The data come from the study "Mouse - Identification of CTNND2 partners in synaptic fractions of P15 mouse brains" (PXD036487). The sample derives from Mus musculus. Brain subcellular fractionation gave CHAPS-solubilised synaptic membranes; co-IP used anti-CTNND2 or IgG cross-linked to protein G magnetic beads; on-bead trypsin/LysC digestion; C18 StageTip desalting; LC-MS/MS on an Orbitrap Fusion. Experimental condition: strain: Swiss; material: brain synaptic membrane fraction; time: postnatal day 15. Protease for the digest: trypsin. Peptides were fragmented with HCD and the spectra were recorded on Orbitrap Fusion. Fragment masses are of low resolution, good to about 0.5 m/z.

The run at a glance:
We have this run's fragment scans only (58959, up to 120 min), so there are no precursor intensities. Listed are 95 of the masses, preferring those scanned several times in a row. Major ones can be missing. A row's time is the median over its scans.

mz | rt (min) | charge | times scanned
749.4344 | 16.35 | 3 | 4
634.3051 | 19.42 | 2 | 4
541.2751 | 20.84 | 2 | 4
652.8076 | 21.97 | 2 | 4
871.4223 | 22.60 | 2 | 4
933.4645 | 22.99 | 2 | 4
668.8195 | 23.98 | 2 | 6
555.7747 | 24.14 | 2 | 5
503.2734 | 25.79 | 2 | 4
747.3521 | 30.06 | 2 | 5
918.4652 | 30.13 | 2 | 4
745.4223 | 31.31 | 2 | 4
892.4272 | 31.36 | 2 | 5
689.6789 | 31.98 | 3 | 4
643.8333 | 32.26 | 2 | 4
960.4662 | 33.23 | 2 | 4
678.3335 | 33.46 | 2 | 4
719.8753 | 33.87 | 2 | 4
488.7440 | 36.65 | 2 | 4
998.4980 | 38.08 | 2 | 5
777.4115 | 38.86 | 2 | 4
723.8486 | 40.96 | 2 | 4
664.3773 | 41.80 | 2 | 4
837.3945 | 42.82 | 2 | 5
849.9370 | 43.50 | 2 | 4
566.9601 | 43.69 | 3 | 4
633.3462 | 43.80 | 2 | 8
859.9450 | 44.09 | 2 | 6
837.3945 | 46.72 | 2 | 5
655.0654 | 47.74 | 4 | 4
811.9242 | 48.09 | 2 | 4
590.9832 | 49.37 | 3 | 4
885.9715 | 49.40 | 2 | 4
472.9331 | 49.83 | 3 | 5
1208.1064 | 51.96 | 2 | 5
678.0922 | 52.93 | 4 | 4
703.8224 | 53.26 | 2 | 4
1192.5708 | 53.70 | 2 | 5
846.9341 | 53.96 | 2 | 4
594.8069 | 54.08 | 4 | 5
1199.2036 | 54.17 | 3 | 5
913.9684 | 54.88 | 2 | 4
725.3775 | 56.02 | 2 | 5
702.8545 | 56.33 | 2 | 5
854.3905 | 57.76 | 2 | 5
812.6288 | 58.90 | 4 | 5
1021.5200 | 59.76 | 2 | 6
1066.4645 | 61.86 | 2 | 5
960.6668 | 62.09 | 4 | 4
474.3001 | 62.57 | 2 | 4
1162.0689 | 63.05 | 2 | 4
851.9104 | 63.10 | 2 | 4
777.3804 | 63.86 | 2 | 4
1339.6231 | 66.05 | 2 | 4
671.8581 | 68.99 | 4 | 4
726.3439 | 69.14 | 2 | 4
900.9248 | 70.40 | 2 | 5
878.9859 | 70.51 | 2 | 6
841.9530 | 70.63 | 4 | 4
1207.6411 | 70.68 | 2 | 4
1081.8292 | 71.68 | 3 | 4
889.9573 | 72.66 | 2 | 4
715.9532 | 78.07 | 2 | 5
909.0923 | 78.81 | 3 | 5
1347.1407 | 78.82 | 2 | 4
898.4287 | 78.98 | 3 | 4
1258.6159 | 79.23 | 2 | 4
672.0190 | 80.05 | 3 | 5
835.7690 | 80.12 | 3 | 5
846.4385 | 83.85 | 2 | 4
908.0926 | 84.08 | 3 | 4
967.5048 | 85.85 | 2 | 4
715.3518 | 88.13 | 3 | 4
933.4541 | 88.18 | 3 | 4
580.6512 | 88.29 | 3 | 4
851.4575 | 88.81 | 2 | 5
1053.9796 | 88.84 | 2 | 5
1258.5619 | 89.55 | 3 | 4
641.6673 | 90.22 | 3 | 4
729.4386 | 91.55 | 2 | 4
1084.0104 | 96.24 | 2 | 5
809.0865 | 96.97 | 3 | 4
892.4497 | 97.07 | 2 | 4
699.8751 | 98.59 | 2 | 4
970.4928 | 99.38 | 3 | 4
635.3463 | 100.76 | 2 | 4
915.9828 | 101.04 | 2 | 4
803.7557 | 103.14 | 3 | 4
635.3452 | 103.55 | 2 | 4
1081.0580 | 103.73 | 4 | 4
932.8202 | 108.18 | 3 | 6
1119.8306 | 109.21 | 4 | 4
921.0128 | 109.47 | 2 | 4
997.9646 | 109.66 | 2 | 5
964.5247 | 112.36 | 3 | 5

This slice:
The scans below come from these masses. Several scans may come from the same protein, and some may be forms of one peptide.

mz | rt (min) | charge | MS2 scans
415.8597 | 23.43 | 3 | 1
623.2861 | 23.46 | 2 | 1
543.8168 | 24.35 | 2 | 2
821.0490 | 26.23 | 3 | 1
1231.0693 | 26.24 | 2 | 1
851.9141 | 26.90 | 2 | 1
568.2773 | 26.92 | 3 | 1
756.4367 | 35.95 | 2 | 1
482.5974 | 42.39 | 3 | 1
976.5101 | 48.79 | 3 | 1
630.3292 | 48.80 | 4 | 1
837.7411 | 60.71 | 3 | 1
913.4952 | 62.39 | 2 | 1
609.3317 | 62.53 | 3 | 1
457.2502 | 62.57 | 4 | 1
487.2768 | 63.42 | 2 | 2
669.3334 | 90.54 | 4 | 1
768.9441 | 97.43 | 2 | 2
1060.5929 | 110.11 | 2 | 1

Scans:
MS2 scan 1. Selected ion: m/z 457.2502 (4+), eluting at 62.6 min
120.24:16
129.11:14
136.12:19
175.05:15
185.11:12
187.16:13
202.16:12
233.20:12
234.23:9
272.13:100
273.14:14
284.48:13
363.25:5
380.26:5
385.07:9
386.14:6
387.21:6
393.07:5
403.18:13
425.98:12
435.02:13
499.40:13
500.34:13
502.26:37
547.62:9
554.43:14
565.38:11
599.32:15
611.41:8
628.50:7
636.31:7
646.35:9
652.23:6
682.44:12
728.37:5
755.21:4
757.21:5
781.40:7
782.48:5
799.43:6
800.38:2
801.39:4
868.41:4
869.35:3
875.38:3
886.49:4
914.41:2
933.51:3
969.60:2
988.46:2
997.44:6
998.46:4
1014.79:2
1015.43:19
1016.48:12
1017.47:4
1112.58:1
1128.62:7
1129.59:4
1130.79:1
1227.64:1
Annotated peaks:
y1	175.05
y2	272.13
y5	599.32
b6	728.37
b7²⁺	393.07
b8	886.49
b9	1015.43
b10	1128.62
b11	1227.64
b8-H2O	868.41
b9-H2O	997.44
b9-H2O²⁺	499.40
a2	187.16
imm(Y)	136.12
b9 13C	1016.48
b10 13C	1129.59
Candidate sequences: {"TLNHVYGTELVVLDPR": "99%"}
From: Melanoma-associated antigen E1 (Magee1, Q6PCZ4)

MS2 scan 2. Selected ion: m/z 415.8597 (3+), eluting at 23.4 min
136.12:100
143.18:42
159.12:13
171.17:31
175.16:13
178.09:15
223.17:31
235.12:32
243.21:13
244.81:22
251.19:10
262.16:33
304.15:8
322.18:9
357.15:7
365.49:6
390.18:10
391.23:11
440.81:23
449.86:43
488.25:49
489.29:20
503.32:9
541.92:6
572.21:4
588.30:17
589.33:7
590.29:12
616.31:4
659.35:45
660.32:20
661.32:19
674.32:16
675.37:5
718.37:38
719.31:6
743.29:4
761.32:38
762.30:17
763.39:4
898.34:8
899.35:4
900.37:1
Annotated peaks:
y1	175.16
y2	262.16
y3	391.23
y4	488.25
y4²⁺	244.81
y5	674.32
y6	761.32
y7	898.34
y7²⁺	449.86
y9²⁺	541.92
b2	251.19
b4²⁺	243.21
b5	572.21
y6-H2O	743.29
y7-H2O²⁺	440.81
a2	223.17
imm(Y)	136.12
imm(W)	159.12
y4 13C	489.29
y5 13C	675.37
y6 13C	762.30
y7 13C	899.35
Candidate sequences: {"YSPHSWPESR": "99%"}
From: Melanoma-associated antigen E1 (Magee1, Q6PCZ4)

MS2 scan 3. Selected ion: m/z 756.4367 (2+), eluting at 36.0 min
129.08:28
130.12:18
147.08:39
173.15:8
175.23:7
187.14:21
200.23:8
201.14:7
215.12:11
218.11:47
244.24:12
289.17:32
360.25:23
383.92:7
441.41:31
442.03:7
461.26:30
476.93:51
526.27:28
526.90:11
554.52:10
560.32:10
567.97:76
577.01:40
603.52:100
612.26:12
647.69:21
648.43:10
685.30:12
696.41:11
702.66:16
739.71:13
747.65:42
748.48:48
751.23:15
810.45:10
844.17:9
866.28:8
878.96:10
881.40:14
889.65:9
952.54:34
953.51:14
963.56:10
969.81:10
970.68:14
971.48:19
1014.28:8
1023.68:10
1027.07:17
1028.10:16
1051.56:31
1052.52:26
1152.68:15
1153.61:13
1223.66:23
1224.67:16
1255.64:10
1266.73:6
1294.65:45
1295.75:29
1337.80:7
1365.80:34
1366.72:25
Annotated peaks:
y1	147.08
y2	218.11
y3	289.17
y4	360.25
y5	461.26
y6	560.32
b7	696.41
b8	810.45
b9	881.40
b10	952.54
b10²⁺	476.93
b11	1051.56
b12	1152.68
b12²⁺	577.01
b13	1223.66
b14	1294.65
b15	1365.80
y2-H2O	200.23
a14	1266.73
a1 or y1-H2O	129.08
b9²⁺ or b4	441.41
a5 or b11²⁺	526.27
prec-H2O²⁺	747.65
b10 13C	953.51
b11 13C	1052.52
b12 13C	1153.61
b13 13C	1224.67
b14 13C	1295.75
b15 13C	1366.72
Candidate sequences: {"RGLNLAANAAVTAAAK": "99%"}
From: Receptor expression-enhancing protein 2 (Reep2, Q8VCD6)

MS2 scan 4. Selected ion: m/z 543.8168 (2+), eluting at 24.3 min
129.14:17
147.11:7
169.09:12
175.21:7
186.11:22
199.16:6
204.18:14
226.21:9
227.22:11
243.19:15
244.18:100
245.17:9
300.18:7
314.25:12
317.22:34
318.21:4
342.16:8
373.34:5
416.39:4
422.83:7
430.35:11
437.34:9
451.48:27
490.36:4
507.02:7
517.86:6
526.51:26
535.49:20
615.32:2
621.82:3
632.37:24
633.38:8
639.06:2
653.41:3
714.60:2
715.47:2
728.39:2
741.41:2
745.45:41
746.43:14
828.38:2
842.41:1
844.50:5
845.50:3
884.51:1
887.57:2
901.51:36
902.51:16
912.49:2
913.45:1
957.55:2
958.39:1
Annotated peaks:
y1	175.21
y3	416.39
y5	632.37
y6	745.45
y6²⁺	373.34
y7	844.50
y7²⁺	422.83
y8	901.51
y8²⁺	451.48
b2	186.11
b3	243.19
b4	342.16
b9	912.49
y6-NH3	728.39
b2-NH3	169.09
b3-NH3	226.21
b5-H2O	437.34
b7-H2O	653.41
a4	314.25
y5 13C	633.38
y6 13C	746.43
y7 13C	845.50
y8 13C	902.51
b9 13C	913.45
Candidate sequences: {"GQGVLSEKLR": "99%"}
From: Receptor expression-enhancing protein 2 (Reep2, Q8VCD6)

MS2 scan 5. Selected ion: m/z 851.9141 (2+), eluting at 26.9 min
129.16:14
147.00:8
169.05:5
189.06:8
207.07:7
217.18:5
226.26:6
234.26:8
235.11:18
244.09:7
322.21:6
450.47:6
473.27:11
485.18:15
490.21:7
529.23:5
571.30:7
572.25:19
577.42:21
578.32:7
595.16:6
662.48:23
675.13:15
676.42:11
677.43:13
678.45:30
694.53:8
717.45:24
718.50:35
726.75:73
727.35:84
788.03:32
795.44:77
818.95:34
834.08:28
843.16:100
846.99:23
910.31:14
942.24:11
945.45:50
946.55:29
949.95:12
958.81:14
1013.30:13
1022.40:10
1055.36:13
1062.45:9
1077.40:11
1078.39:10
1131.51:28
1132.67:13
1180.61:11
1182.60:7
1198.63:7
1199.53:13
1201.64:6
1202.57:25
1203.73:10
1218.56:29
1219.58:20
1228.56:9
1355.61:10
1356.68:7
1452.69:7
Against scan 2, the neutral mass is about 457.26 Da heavier. Recurring here: that scan's b5. Moved by the same mass, divided by the ion's charge: that scan's y4 to 945.45 (y8 here), y4²⁺ to 473.27 (y8²⁺ here), y5 to 1131.51 (y9 here), y6 to 1218.56 (y10 here), y7 to 1355.61 (y11 here).
Annotated peaks:
y1	147.00
y2	234.26
y8	945.45
y8²⁺	473.27
y9	1131.51
y10	1218.56
y11	1355.61
y11²⁺	678.45
y12²⁺	727.35
b4	485.18
b5	572.25
y1-H2O	129.16
y2-NH3	217.18
y10-NH3	1201.64
a10	1199.53
prec-H2O²⁺	843.16
y8 13C	946.55
y9 13C	1132.67
y10 13C	1219.58
y11 13C	1356.68
Candidate sequences: {"YSPHSWPESRLESK": "99%"}
From: Melanoma-associated antigen E1 (Magee1, Q6PCZ4)

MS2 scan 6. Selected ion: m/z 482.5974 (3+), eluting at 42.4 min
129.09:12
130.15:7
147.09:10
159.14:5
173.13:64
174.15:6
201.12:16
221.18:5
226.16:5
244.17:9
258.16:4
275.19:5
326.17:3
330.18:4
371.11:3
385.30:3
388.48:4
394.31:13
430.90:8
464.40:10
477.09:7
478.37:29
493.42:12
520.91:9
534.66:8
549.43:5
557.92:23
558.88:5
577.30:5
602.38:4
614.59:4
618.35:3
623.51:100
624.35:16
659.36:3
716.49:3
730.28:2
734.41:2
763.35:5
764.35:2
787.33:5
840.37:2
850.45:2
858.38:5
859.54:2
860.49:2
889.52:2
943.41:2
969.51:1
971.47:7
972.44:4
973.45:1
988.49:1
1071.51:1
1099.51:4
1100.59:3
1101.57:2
Annotated peaks:
y1	147.09
y2	275.19
y6	659.36
y6²⁺	330.18
y7	716.49
y9²⁺	493.42
y10²⁺	557.92
y11²⁺	623.51
b2	201.12
b6	730.28
b7	787.33
b7²⁺	394.31
b8	858.38
y1-H2O	129.09
y2-NH3	258.16
b10-H2O²⁺	520.91
a2	173.13
b8 13C	859.54
Candidate sequences: {"SLMELRGAEALQK": "99%"}
From: Calcium-transporting ATPase (Atp2b3, Q0VF55)

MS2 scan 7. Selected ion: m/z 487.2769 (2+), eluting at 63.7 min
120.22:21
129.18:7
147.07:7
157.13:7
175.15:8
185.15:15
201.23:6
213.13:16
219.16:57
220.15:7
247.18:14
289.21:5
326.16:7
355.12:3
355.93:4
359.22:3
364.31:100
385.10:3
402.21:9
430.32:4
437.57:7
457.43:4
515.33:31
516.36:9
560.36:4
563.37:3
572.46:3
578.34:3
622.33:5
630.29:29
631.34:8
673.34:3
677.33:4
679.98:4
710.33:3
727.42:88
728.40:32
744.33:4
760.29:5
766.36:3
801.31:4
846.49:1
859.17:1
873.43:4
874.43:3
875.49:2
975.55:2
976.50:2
Annotated peaks:
y1	175.15
y2	289.21
y3	402.21
y4	515.33
y5	630.29
y6	727.42
y6²⁺	364.31
b2	247.18
b5	572.46
y1-H2O	157.13
y6-NH3	710.33
b3-H2O	326.16
a2	219.16
imm(F)	120.22
y4 13C	516.36
y5 13C	631.34
y6 13C	728.40
Candidate sequences: {"VFPDLLNR": "99%"}
From: Melanoma-associated antigen E1 (Magee1, Q6PCZ4)

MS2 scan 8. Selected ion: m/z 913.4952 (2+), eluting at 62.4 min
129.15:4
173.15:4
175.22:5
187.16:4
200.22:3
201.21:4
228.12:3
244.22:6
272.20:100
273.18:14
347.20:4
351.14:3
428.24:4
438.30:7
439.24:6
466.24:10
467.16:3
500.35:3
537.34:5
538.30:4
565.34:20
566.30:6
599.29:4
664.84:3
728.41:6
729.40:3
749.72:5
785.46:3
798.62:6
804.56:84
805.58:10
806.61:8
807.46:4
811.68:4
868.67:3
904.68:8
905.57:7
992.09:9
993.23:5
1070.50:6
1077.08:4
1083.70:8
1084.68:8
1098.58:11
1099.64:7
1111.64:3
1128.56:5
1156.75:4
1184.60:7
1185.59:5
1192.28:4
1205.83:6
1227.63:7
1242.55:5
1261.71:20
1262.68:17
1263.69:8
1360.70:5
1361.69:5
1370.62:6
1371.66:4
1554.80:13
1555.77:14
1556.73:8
The same neutral mass as scan 1, in a different charge state and at about the same time. Shared peaks include scan 1's b6, b10, b11, y1, y2 and y5.
Annotated peaks:
y1	175.22
y2	272.20
y4	500.35
y5	599.29
y10	1098.58
y11	1261.71
y12	1360.70
b4	466.24
b5	565.34
b6	728.41
b7	785.46
b10	1128.56
b11	1227.63
b14	1554.80
b10-NH3	1111.64
a2	187.16
a4	438.30
a5	537.34
prec-H2O²⁺	904.68
b4 13C	467.16
b5 13C	566.30
b6 13C	729.40
y10 13C	1099.64
y11 13C	1262.68
y12 13C	1361.69
b14 13C	1555.77
Candidate sequences: {"TLNHVYGTELVVLDPR": "99%"}
From: Melanoma-associated antigen E1 (Magee1, Q6PCZ4)

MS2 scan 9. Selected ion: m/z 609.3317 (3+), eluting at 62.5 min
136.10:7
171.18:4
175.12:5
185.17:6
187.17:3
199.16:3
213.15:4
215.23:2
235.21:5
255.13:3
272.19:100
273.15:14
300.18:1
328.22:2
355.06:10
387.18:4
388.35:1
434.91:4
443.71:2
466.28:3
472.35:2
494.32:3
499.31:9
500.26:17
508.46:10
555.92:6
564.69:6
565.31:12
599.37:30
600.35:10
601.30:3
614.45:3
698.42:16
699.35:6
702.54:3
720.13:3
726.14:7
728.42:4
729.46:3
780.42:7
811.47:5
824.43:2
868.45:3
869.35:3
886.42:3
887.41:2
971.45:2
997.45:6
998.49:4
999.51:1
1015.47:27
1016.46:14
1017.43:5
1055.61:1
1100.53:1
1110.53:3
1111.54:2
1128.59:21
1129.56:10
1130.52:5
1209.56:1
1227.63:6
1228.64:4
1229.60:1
Same neutral mass as scan 1, at another charge and at about the same time. The peaks in common include that scan's b6, b8, b9, b10, b11, y1, y2 and y5.
Annotated peaks:
y1	175.12
y2	272.19
y3	387.18
y4	500.26
y5	599.37
y6	698.42
y7	811.47
b2	215.23
b4	466.28
b5	565.31
b6	728.42
b8	886.42
b8²⁺	443.71
b9	1015.47
b9²⁺	508.46
b10	1128.59
b11	1227.63
b11²⁺	614.45
y2-NH3	255.13
b8-H2O	868.45
b9-H2O	997.45
b9-H2O²⁺	499.31
b10-H2O	1110.53
a2	187.17
imm(Y)	136.10
y3 13C	388.35
y5 13C	600.35
y6 13C	699.35
b8 13C	887.41
b9 13C	1016.46
b10 13C	1129.56
b11 13C	1228.64
Candidate sequences: {"TLNHVYGTELVVLDPR": "99%"}
From: Melanoma-associated antigen E1 (Magee1, Q6PCZ4)

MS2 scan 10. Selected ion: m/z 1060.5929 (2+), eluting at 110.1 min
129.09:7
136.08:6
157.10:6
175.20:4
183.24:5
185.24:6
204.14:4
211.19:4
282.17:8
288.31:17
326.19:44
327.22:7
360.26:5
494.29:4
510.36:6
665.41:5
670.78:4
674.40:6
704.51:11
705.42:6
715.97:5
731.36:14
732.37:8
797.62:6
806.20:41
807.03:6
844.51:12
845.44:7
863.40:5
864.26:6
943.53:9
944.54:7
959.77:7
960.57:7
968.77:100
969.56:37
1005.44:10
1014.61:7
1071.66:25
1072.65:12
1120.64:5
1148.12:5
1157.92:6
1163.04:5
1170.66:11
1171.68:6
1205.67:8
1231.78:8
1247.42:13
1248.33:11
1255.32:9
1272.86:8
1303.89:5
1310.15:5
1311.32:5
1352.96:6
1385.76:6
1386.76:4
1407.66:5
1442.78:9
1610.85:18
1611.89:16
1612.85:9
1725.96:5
Annotated peaks:
y1	175.20
y2	288.31
y6	674.40
y7	731.36
y8	844.51
y9	943.53
y10	1014.61
y11	1071.66
y12	1170.66
y14	1385.76
y15	1442.78
y17	1610.85
y17²⁺	806.20
y18	1725.96
y18²⁺	863.40
y20²⁺	968.77
b2	185.24
b3	282.17
b5	510.36
y7 13C	732.37
y8 13C	845.44
y9 13C	944.54
y11 13C	1072.65
y12 13C	1171.68
y14 13C	1386.76
y17 13C	1611.89
Candidate sequences: {"ALPLDPAGNTVGAVIGSALDLR": "99%"}
From: Putative E3 ubiquitin-protein ligase UNKL (Unkl, Q5FWH2)

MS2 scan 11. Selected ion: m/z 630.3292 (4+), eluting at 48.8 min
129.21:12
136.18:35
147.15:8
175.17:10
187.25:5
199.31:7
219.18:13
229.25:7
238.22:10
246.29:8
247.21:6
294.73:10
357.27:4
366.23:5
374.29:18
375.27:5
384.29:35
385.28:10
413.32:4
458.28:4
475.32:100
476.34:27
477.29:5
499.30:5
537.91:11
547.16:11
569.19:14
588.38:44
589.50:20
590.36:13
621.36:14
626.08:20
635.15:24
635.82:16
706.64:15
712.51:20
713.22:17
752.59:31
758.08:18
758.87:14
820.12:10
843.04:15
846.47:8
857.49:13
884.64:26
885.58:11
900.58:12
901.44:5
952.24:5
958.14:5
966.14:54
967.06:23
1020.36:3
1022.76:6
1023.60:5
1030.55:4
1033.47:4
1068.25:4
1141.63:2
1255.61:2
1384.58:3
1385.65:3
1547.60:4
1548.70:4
Annotated peaks:
y1	175.17
y2	246.29
y3	374.29
y4	475.32
y4²⁺	238.22
y5	588.38
y5²⁺	294.73
y12³⁺	499.30
y18²⁺	1068.25
y18³⁺	712.51
b3	384.29
b14²⁺	820.12
b14³⁺	547.16
b15²⁺	884.64
b16²⁺	966.14
b17²⁺	1022.76
y3-NH3	357.27
y4-NH3	458.28
b3-H2O	366.23
a2	219.18
prec-H2O⁴⁺	626.08
imm(Y)	136.18
y3 13C	375.27
b3 13C	385.28
y4 13C	476.34
y5 13C	589.50
Candidate sequences: {"FVHPTLSNKEKEIDEYITQAR": "99%"}
From: Receptor expression-enhancing protein 2 (Reep2, Q8VCD6)

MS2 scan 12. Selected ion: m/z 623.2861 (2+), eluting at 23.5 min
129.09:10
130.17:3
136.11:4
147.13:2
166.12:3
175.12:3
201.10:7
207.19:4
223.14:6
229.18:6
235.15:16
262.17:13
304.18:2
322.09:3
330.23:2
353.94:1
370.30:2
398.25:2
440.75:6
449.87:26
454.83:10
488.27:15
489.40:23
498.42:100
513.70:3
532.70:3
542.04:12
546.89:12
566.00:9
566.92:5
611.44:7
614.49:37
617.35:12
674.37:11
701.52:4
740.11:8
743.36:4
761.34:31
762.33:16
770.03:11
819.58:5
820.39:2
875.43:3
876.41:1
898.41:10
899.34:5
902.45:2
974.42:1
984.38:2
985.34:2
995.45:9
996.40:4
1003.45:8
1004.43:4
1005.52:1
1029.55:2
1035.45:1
The same neutral mass as scan 2, at another charge and at about the same time. Recurring here: scan 2's y1, y2, y4, y5, y6, y7, y7²⁺ and y9²⁺.
Annotated peaks:
y1	175.12
y2	262.17
y4	488.27
y5	674.37
y6	761.34
y7	898.41
y7²⁺	449.87
y8	995.45
y8²⁺	498.42
y9²⁺	542.04
b8	984.38
y6-H2O	743.36
y7-H2O²⁺	440.75
y8-H2O²⁺	489.40
a2	223.14
prec-H2O²⁺	614.49
y6 13C	762.33
y7 13C	899.34
y8 13C	996.40
Candidate sequences: {"YSPHSWPESR": "99%"}
From: Melanoma-associated antigen E1 (Magee1, Q6PCZ4)

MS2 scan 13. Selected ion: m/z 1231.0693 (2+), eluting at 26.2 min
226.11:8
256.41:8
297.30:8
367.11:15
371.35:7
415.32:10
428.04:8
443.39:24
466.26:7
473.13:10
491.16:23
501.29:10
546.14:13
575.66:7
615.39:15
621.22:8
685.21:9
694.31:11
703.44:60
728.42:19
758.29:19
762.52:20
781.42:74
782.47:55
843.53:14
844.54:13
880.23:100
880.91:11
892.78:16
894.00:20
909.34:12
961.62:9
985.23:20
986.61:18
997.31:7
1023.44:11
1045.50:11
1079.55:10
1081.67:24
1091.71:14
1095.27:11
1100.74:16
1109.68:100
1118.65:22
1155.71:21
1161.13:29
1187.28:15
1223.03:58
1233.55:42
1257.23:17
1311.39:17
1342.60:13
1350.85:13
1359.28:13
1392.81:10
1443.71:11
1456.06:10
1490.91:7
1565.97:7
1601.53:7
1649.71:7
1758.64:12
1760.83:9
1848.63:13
Annotated peaks:
y4	443.39
y6	615.39
y7	728.42
y8	843.53
y16	1758.64
y16²⁺	880.23
b5	491.16
b7	703.44
b21²⁺	1109.68
y2-H2O	226.11
y3-H2O	297.30
b5-H2O	473.13
b7-H2O	685.21
b15-NH3	1601.53
prec-NH3²⁺	1223.03
Candidate sequences: {"SSTSQPDPRTETSEDDLGDKAPK": "90%"}
From: Receptor expression-enhancing protein 2 (Reep2, Q8VCD6)

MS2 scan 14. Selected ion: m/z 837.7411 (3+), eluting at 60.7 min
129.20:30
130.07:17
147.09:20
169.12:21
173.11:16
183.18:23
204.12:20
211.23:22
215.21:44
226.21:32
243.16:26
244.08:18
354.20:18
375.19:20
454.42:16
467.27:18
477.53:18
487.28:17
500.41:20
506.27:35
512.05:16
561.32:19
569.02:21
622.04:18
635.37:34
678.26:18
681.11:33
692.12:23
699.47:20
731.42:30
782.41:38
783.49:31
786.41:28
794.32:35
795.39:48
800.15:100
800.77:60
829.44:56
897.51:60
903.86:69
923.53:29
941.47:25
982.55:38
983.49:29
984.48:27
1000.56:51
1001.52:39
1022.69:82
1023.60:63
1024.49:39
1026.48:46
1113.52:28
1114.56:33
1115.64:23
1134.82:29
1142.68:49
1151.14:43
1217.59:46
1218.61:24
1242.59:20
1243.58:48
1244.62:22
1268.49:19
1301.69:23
Annotated peaks:
y1	147.09
y6	678.26
y9²⁺	512.05
y10²⁺	561.32
y11	1268.49
y12²⁺	699.47
y20²⁺	1151.14
y21³⁺	800.15
b2	211.23
b4	467.27
b9²⁺	500.41
b10	1114.56
b11	1243.58
y1-H2O	129.20
b5-H2O	506.27
b9-NH3	982.55
a2	183.18
y9 or y18²⁺	1022.69
b9-NH3 13C	983.49
b10 13C	1115.64
b11 13C	1244.62
Candidate sequences: {"LPQQGSFQIDEFVNTENSSSRK": "90%"}
From: Jouberin (Ahi1, Q8K3E5)

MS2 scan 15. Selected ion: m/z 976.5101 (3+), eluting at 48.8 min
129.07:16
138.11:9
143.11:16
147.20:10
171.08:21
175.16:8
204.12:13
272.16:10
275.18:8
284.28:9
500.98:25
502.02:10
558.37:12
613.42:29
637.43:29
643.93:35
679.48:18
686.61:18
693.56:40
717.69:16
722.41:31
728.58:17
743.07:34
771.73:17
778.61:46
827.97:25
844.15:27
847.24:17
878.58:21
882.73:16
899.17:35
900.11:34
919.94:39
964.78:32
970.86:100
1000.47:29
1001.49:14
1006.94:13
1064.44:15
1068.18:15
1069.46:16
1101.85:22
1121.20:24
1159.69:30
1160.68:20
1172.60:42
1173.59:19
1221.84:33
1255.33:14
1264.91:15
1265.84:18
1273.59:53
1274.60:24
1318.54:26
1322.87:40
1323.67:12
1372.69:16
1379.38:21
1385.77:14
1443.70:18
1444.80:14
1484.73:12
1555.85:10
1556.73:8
Annotated peaks:
y1	147.20
y2	275.18
y2²⁺	138.11
y6	613.42
y10	1000.47
y10²⁺	500.98
y11²⁺	558.37
y12	1172.60
y13	1273.59
y13²⁺	637.43
y14	1372.69
y15	1443.70
y15²⁺	722.41
y16²⁺	771.73
y24²⁺	1221.84
y25³⁺	844.15
y26²⁺	1322.87
y27²⁺	1379.38
y27³⁺	919.94
b2	171.08
b3	284.28
b12²⁺	643.93
b13	1385.77
b13²⁺	693.56
b14	1484.73
b14²⁺	743.07
b15	1555.85
b15²⁺	778.61
b16²⁺	827.97
b17²⁺	878.58
b19²⁺	964.78
y1-H2O	129.07
a2	143.11
y7 or y21³⁺	728.58
prec-H2O³⁺	970.86
y10 13C	1001.49
y12 13C	1173.59
y13 13C	1274.60
y15 13C	1444.80
b15 13C	1556.73
Candidate sequences: {"GIIDSTTGEQRQVVAVTGDGTNDGPALKK": "99%"}
From: Calcium-transporting ATPase (Atp2b3, Q0VF55)

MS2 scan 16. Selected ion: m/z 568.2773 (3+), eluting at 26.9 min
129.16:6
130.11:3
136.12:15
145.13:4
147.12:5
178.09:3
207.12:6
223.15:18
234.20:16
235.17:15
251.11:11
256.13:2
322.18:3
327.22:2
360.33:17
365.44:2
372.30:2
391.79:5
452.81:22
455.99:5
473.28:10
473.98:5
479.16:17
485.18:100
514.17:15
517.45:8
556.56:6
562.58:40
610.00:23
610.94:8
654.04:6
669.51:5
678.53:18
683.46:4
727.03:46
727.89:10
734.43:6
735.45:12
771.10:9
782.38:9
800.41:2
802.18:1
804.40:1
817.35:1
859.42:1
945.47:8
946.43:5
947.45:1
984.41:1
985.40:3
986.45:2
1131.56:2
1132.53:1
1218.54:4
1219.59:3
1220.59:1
Same neutral mass as scan 5, at another charge and at about the same time. Recurring here: that scan's y1, y2, y8, y8²⁺, y9, y10, y11²⁺ and y12²⁺.
Annotated peaks:
y1	147.12
y2	234.20
y6²⁺	360.33
y8	945.47
y8²⁺	473.28
y9	1131.56
y10	1218.54
y10²⁺	610.00
y11²⁺	678.53
y11³⁺	452.81
y12²⁺	727.03
y13³⁺	514.17
b2	251.11
b4	485.18
b8	984.41
b12²⁺	735.45
y1-H2O	129.16
y11-H2O²⁺	669.51
y12-H2O³⁺	479.16
a2	223.15
prec-H2O³⁺	562.58
imm(Y)	136.12
y8 13C	946.43
y9 13C	1132.53
y10 13C	1219.59
Candidate sequences: {"YSPHSWPESRLESK": "99%"}
From: Melanoma-associated antigen E1 (Magee1, Q6PCZ4)

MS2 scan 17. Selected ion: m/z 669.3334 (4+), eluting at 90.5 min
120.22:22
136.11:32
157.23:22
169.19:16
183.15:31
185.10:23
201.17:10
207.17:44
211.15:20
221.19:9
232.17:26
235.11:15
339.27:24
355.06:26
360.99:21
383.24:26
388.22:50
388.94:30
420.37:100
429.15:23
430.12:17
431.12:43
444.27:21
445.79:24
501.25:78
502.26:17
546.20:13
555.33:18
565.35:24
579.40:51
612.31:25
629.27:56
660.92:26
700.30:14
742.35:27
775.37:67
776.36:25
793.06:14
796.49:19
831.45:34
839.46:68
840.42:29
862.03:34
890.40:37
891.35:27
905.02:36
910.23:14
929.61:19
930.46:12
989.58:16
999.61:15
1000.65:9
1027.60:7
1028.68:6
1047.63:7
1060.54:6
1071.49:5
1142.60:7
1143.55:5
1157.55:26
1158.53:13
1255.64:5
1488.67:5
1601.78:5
Annotated peaks:
y2	232.17
y4	444.27
y5	501.25
y6	629.27
y7	742.35
y8	839.46
y8²⁺	420.37
y19²⁺	1047.63
b2	235.11
b15²⁺	862.03
y6-NH3	612.31
a2	207.17
imm(F)	120.22
y5 13C	502.26
y8 13C	840.42
Candidate sequences: {"SFSMQDLTLIRDEDALPLQGPDGR": "90%"}
From: Receptor expression-enhancing protein 2 (Reep2, Q8VCD6)

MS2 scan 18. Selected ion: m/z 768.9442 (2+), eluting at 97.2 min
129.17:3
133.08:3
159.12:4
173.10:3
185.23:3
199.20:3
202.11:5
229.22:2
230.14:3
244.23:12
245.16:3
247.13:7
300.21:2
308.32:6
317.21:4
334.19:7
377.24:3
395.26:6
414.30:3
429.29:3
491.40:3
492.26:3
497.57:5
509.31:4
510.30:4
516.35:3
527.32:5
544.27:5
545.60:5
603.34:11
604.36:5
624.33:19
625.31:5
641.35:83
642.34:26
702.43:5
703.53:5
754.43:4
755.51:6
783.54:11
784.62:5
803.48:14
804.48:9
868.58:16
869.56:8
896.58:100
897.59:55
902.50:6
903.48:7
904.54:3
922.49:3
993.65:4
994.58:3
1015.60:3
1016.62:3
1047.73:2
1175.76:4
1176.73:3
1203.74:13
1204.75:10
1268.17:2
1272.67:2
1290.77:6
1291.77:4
Annotated peaks:
y5	641.35
y6	754.43
b7	783.54
b8	896.58
y5-NH3	624.33
b2-NH3	229.22
a7	755.51
a8	868.58
y5-NH3 13C	625.31
y5 13C	642.34
b7 13C	784.62
b8 13C	897.59
Candidate sequences: {"MNGINRPLIKPQR": "30%", "other": "70%"}
From: Transcription factor GATA-4 (Gata4, Q08369), if the peptide is right

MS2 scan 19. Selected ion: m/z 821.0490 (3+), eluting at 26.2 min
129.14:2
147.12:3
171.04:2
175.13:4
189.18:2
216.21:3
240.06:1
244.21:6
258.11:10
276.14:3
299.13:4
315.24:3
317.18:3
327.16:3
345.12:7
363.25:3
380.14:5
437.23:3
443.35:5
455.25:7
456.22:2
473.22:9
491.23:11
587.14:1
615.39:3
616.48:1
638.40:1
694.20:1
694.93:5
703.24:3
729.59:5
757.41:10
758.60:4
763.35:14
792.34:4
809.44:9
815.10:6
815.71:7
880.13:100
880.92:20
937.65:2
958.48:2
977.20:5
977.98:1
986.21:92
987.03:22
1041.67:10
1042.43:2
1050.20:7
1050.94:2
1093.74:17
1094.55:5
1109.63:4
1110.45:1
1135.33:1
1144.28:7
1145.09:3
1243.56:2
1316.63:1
The same neutral mass as scan 13, at another charge and at about the same time. Recurring here: that scan's b5, b7, b21²⁺, y4, y6 and y16²⁺.
Annotated peaks:
y2	244.21
y3	315.24
y4	443.35
y6	615.39
y9	958.48
y16²⁺	880.13
y17²⁺	937.65
y18²⁺	986.21
y19²⁺	1050.20
y20²⁺	1093.74
y20³⁺	729.59
y21²⁺	1144.28
y21³⁺	763.35
b2	175.13
b3	276.14
b4	363.25
b5	491.23
b7	703.24
b21²⁺	1109.63
y1-H2O	129.14
b3-H2O	258.11
b4-H2O	345.12
b5-H2O	473.22
y21-H2O³⁺ or y21-NH3³⁺	757.41
y6 13C	616.48
Candidate sequences: {"SSTSQPDPRTETSEDDLGDKAPK": "99%"}
From: Receptor expression-enhancing protein 2 (Reep2, Q8VCD6)

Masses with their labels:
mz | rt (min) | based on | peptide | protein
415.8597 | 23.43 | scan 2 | YSPHSWPESR | Magee1
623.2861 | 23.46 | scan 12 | YSPHSWPESR | Magee1
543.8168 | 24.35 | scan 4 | GQGVLSEKLR | Reep2
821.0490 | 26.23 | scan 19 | SSTSQPDPRTETSEDDLGDKAPK | Reep2
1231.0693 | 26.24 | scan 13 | SSTSQPDPRTETSEDDLGDKAPK | Reep2
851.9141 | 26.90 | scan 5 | YSPHSWPESRLESK | Magee1
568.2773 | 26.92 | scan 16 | YSPHSWPESRLESK | Magee1
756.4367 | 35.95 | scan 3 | RGLNLAANAAVTAAAK | Reep2
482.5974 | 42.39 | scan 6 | SLMELRGAEALQK | Atp2b3
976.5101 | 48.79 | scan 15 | GIIDSTTGEQRQVVAVTGDGTNDGPALKK | Atp2b3
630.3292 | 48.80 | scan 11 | FVHPTLSNKEKEIDEYITQAR | Reep2
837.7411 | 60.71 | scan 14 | LPQQGSFQIDEFVNTENSSSRK | Ahi1
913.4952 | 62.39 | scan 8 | TLNHVYGTELVVLDPR | Magee1
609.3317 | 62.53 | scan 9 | TLNHVYGTELVVLDPR | Magee1
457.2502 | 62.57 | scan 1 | TLNHVYGTELVVLDPR | Magee1
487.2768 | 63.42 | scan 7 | VFPDLLNR | Magee1
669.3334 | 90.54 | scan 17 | SFSMQDLTLIRDEDALPLQGPDGR | Reep2
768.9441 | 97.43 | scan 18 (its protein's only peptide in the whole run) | MNGINRPLIKPQR (only a guess) | Gata4, if the peptide is right (rests on one peptide)
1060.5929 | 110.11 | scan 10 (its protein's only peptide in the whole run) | ALPLDPAGNTVGAVIGSALDLR | Unkl (rests on one peptide)

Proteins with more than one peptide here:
- Scans 1, 2, 5, 7, 8, 9, 12 and 16: 4 peptides of Melanoma-associated antigen E1 (Magee1, Q6PCZ4). These scans cover residues 696-709, 743-750 and 754-769 of its 918 residues.
- Scans 3, 4, 11, 13, 17 and 19: 5 peptides of Receptor expression-enhancing protein 2 (Reep2, Q8VCD6). These scans cover residues 91-111, 124-173 and 198-220 of its 254 residues.
- Scans 6 and 15: 2 peptides of Calcium-transporting ATPase (Atp2b3, Q0VF55). These scans cover residues 36-48 and 776-804 of its 1220 residues.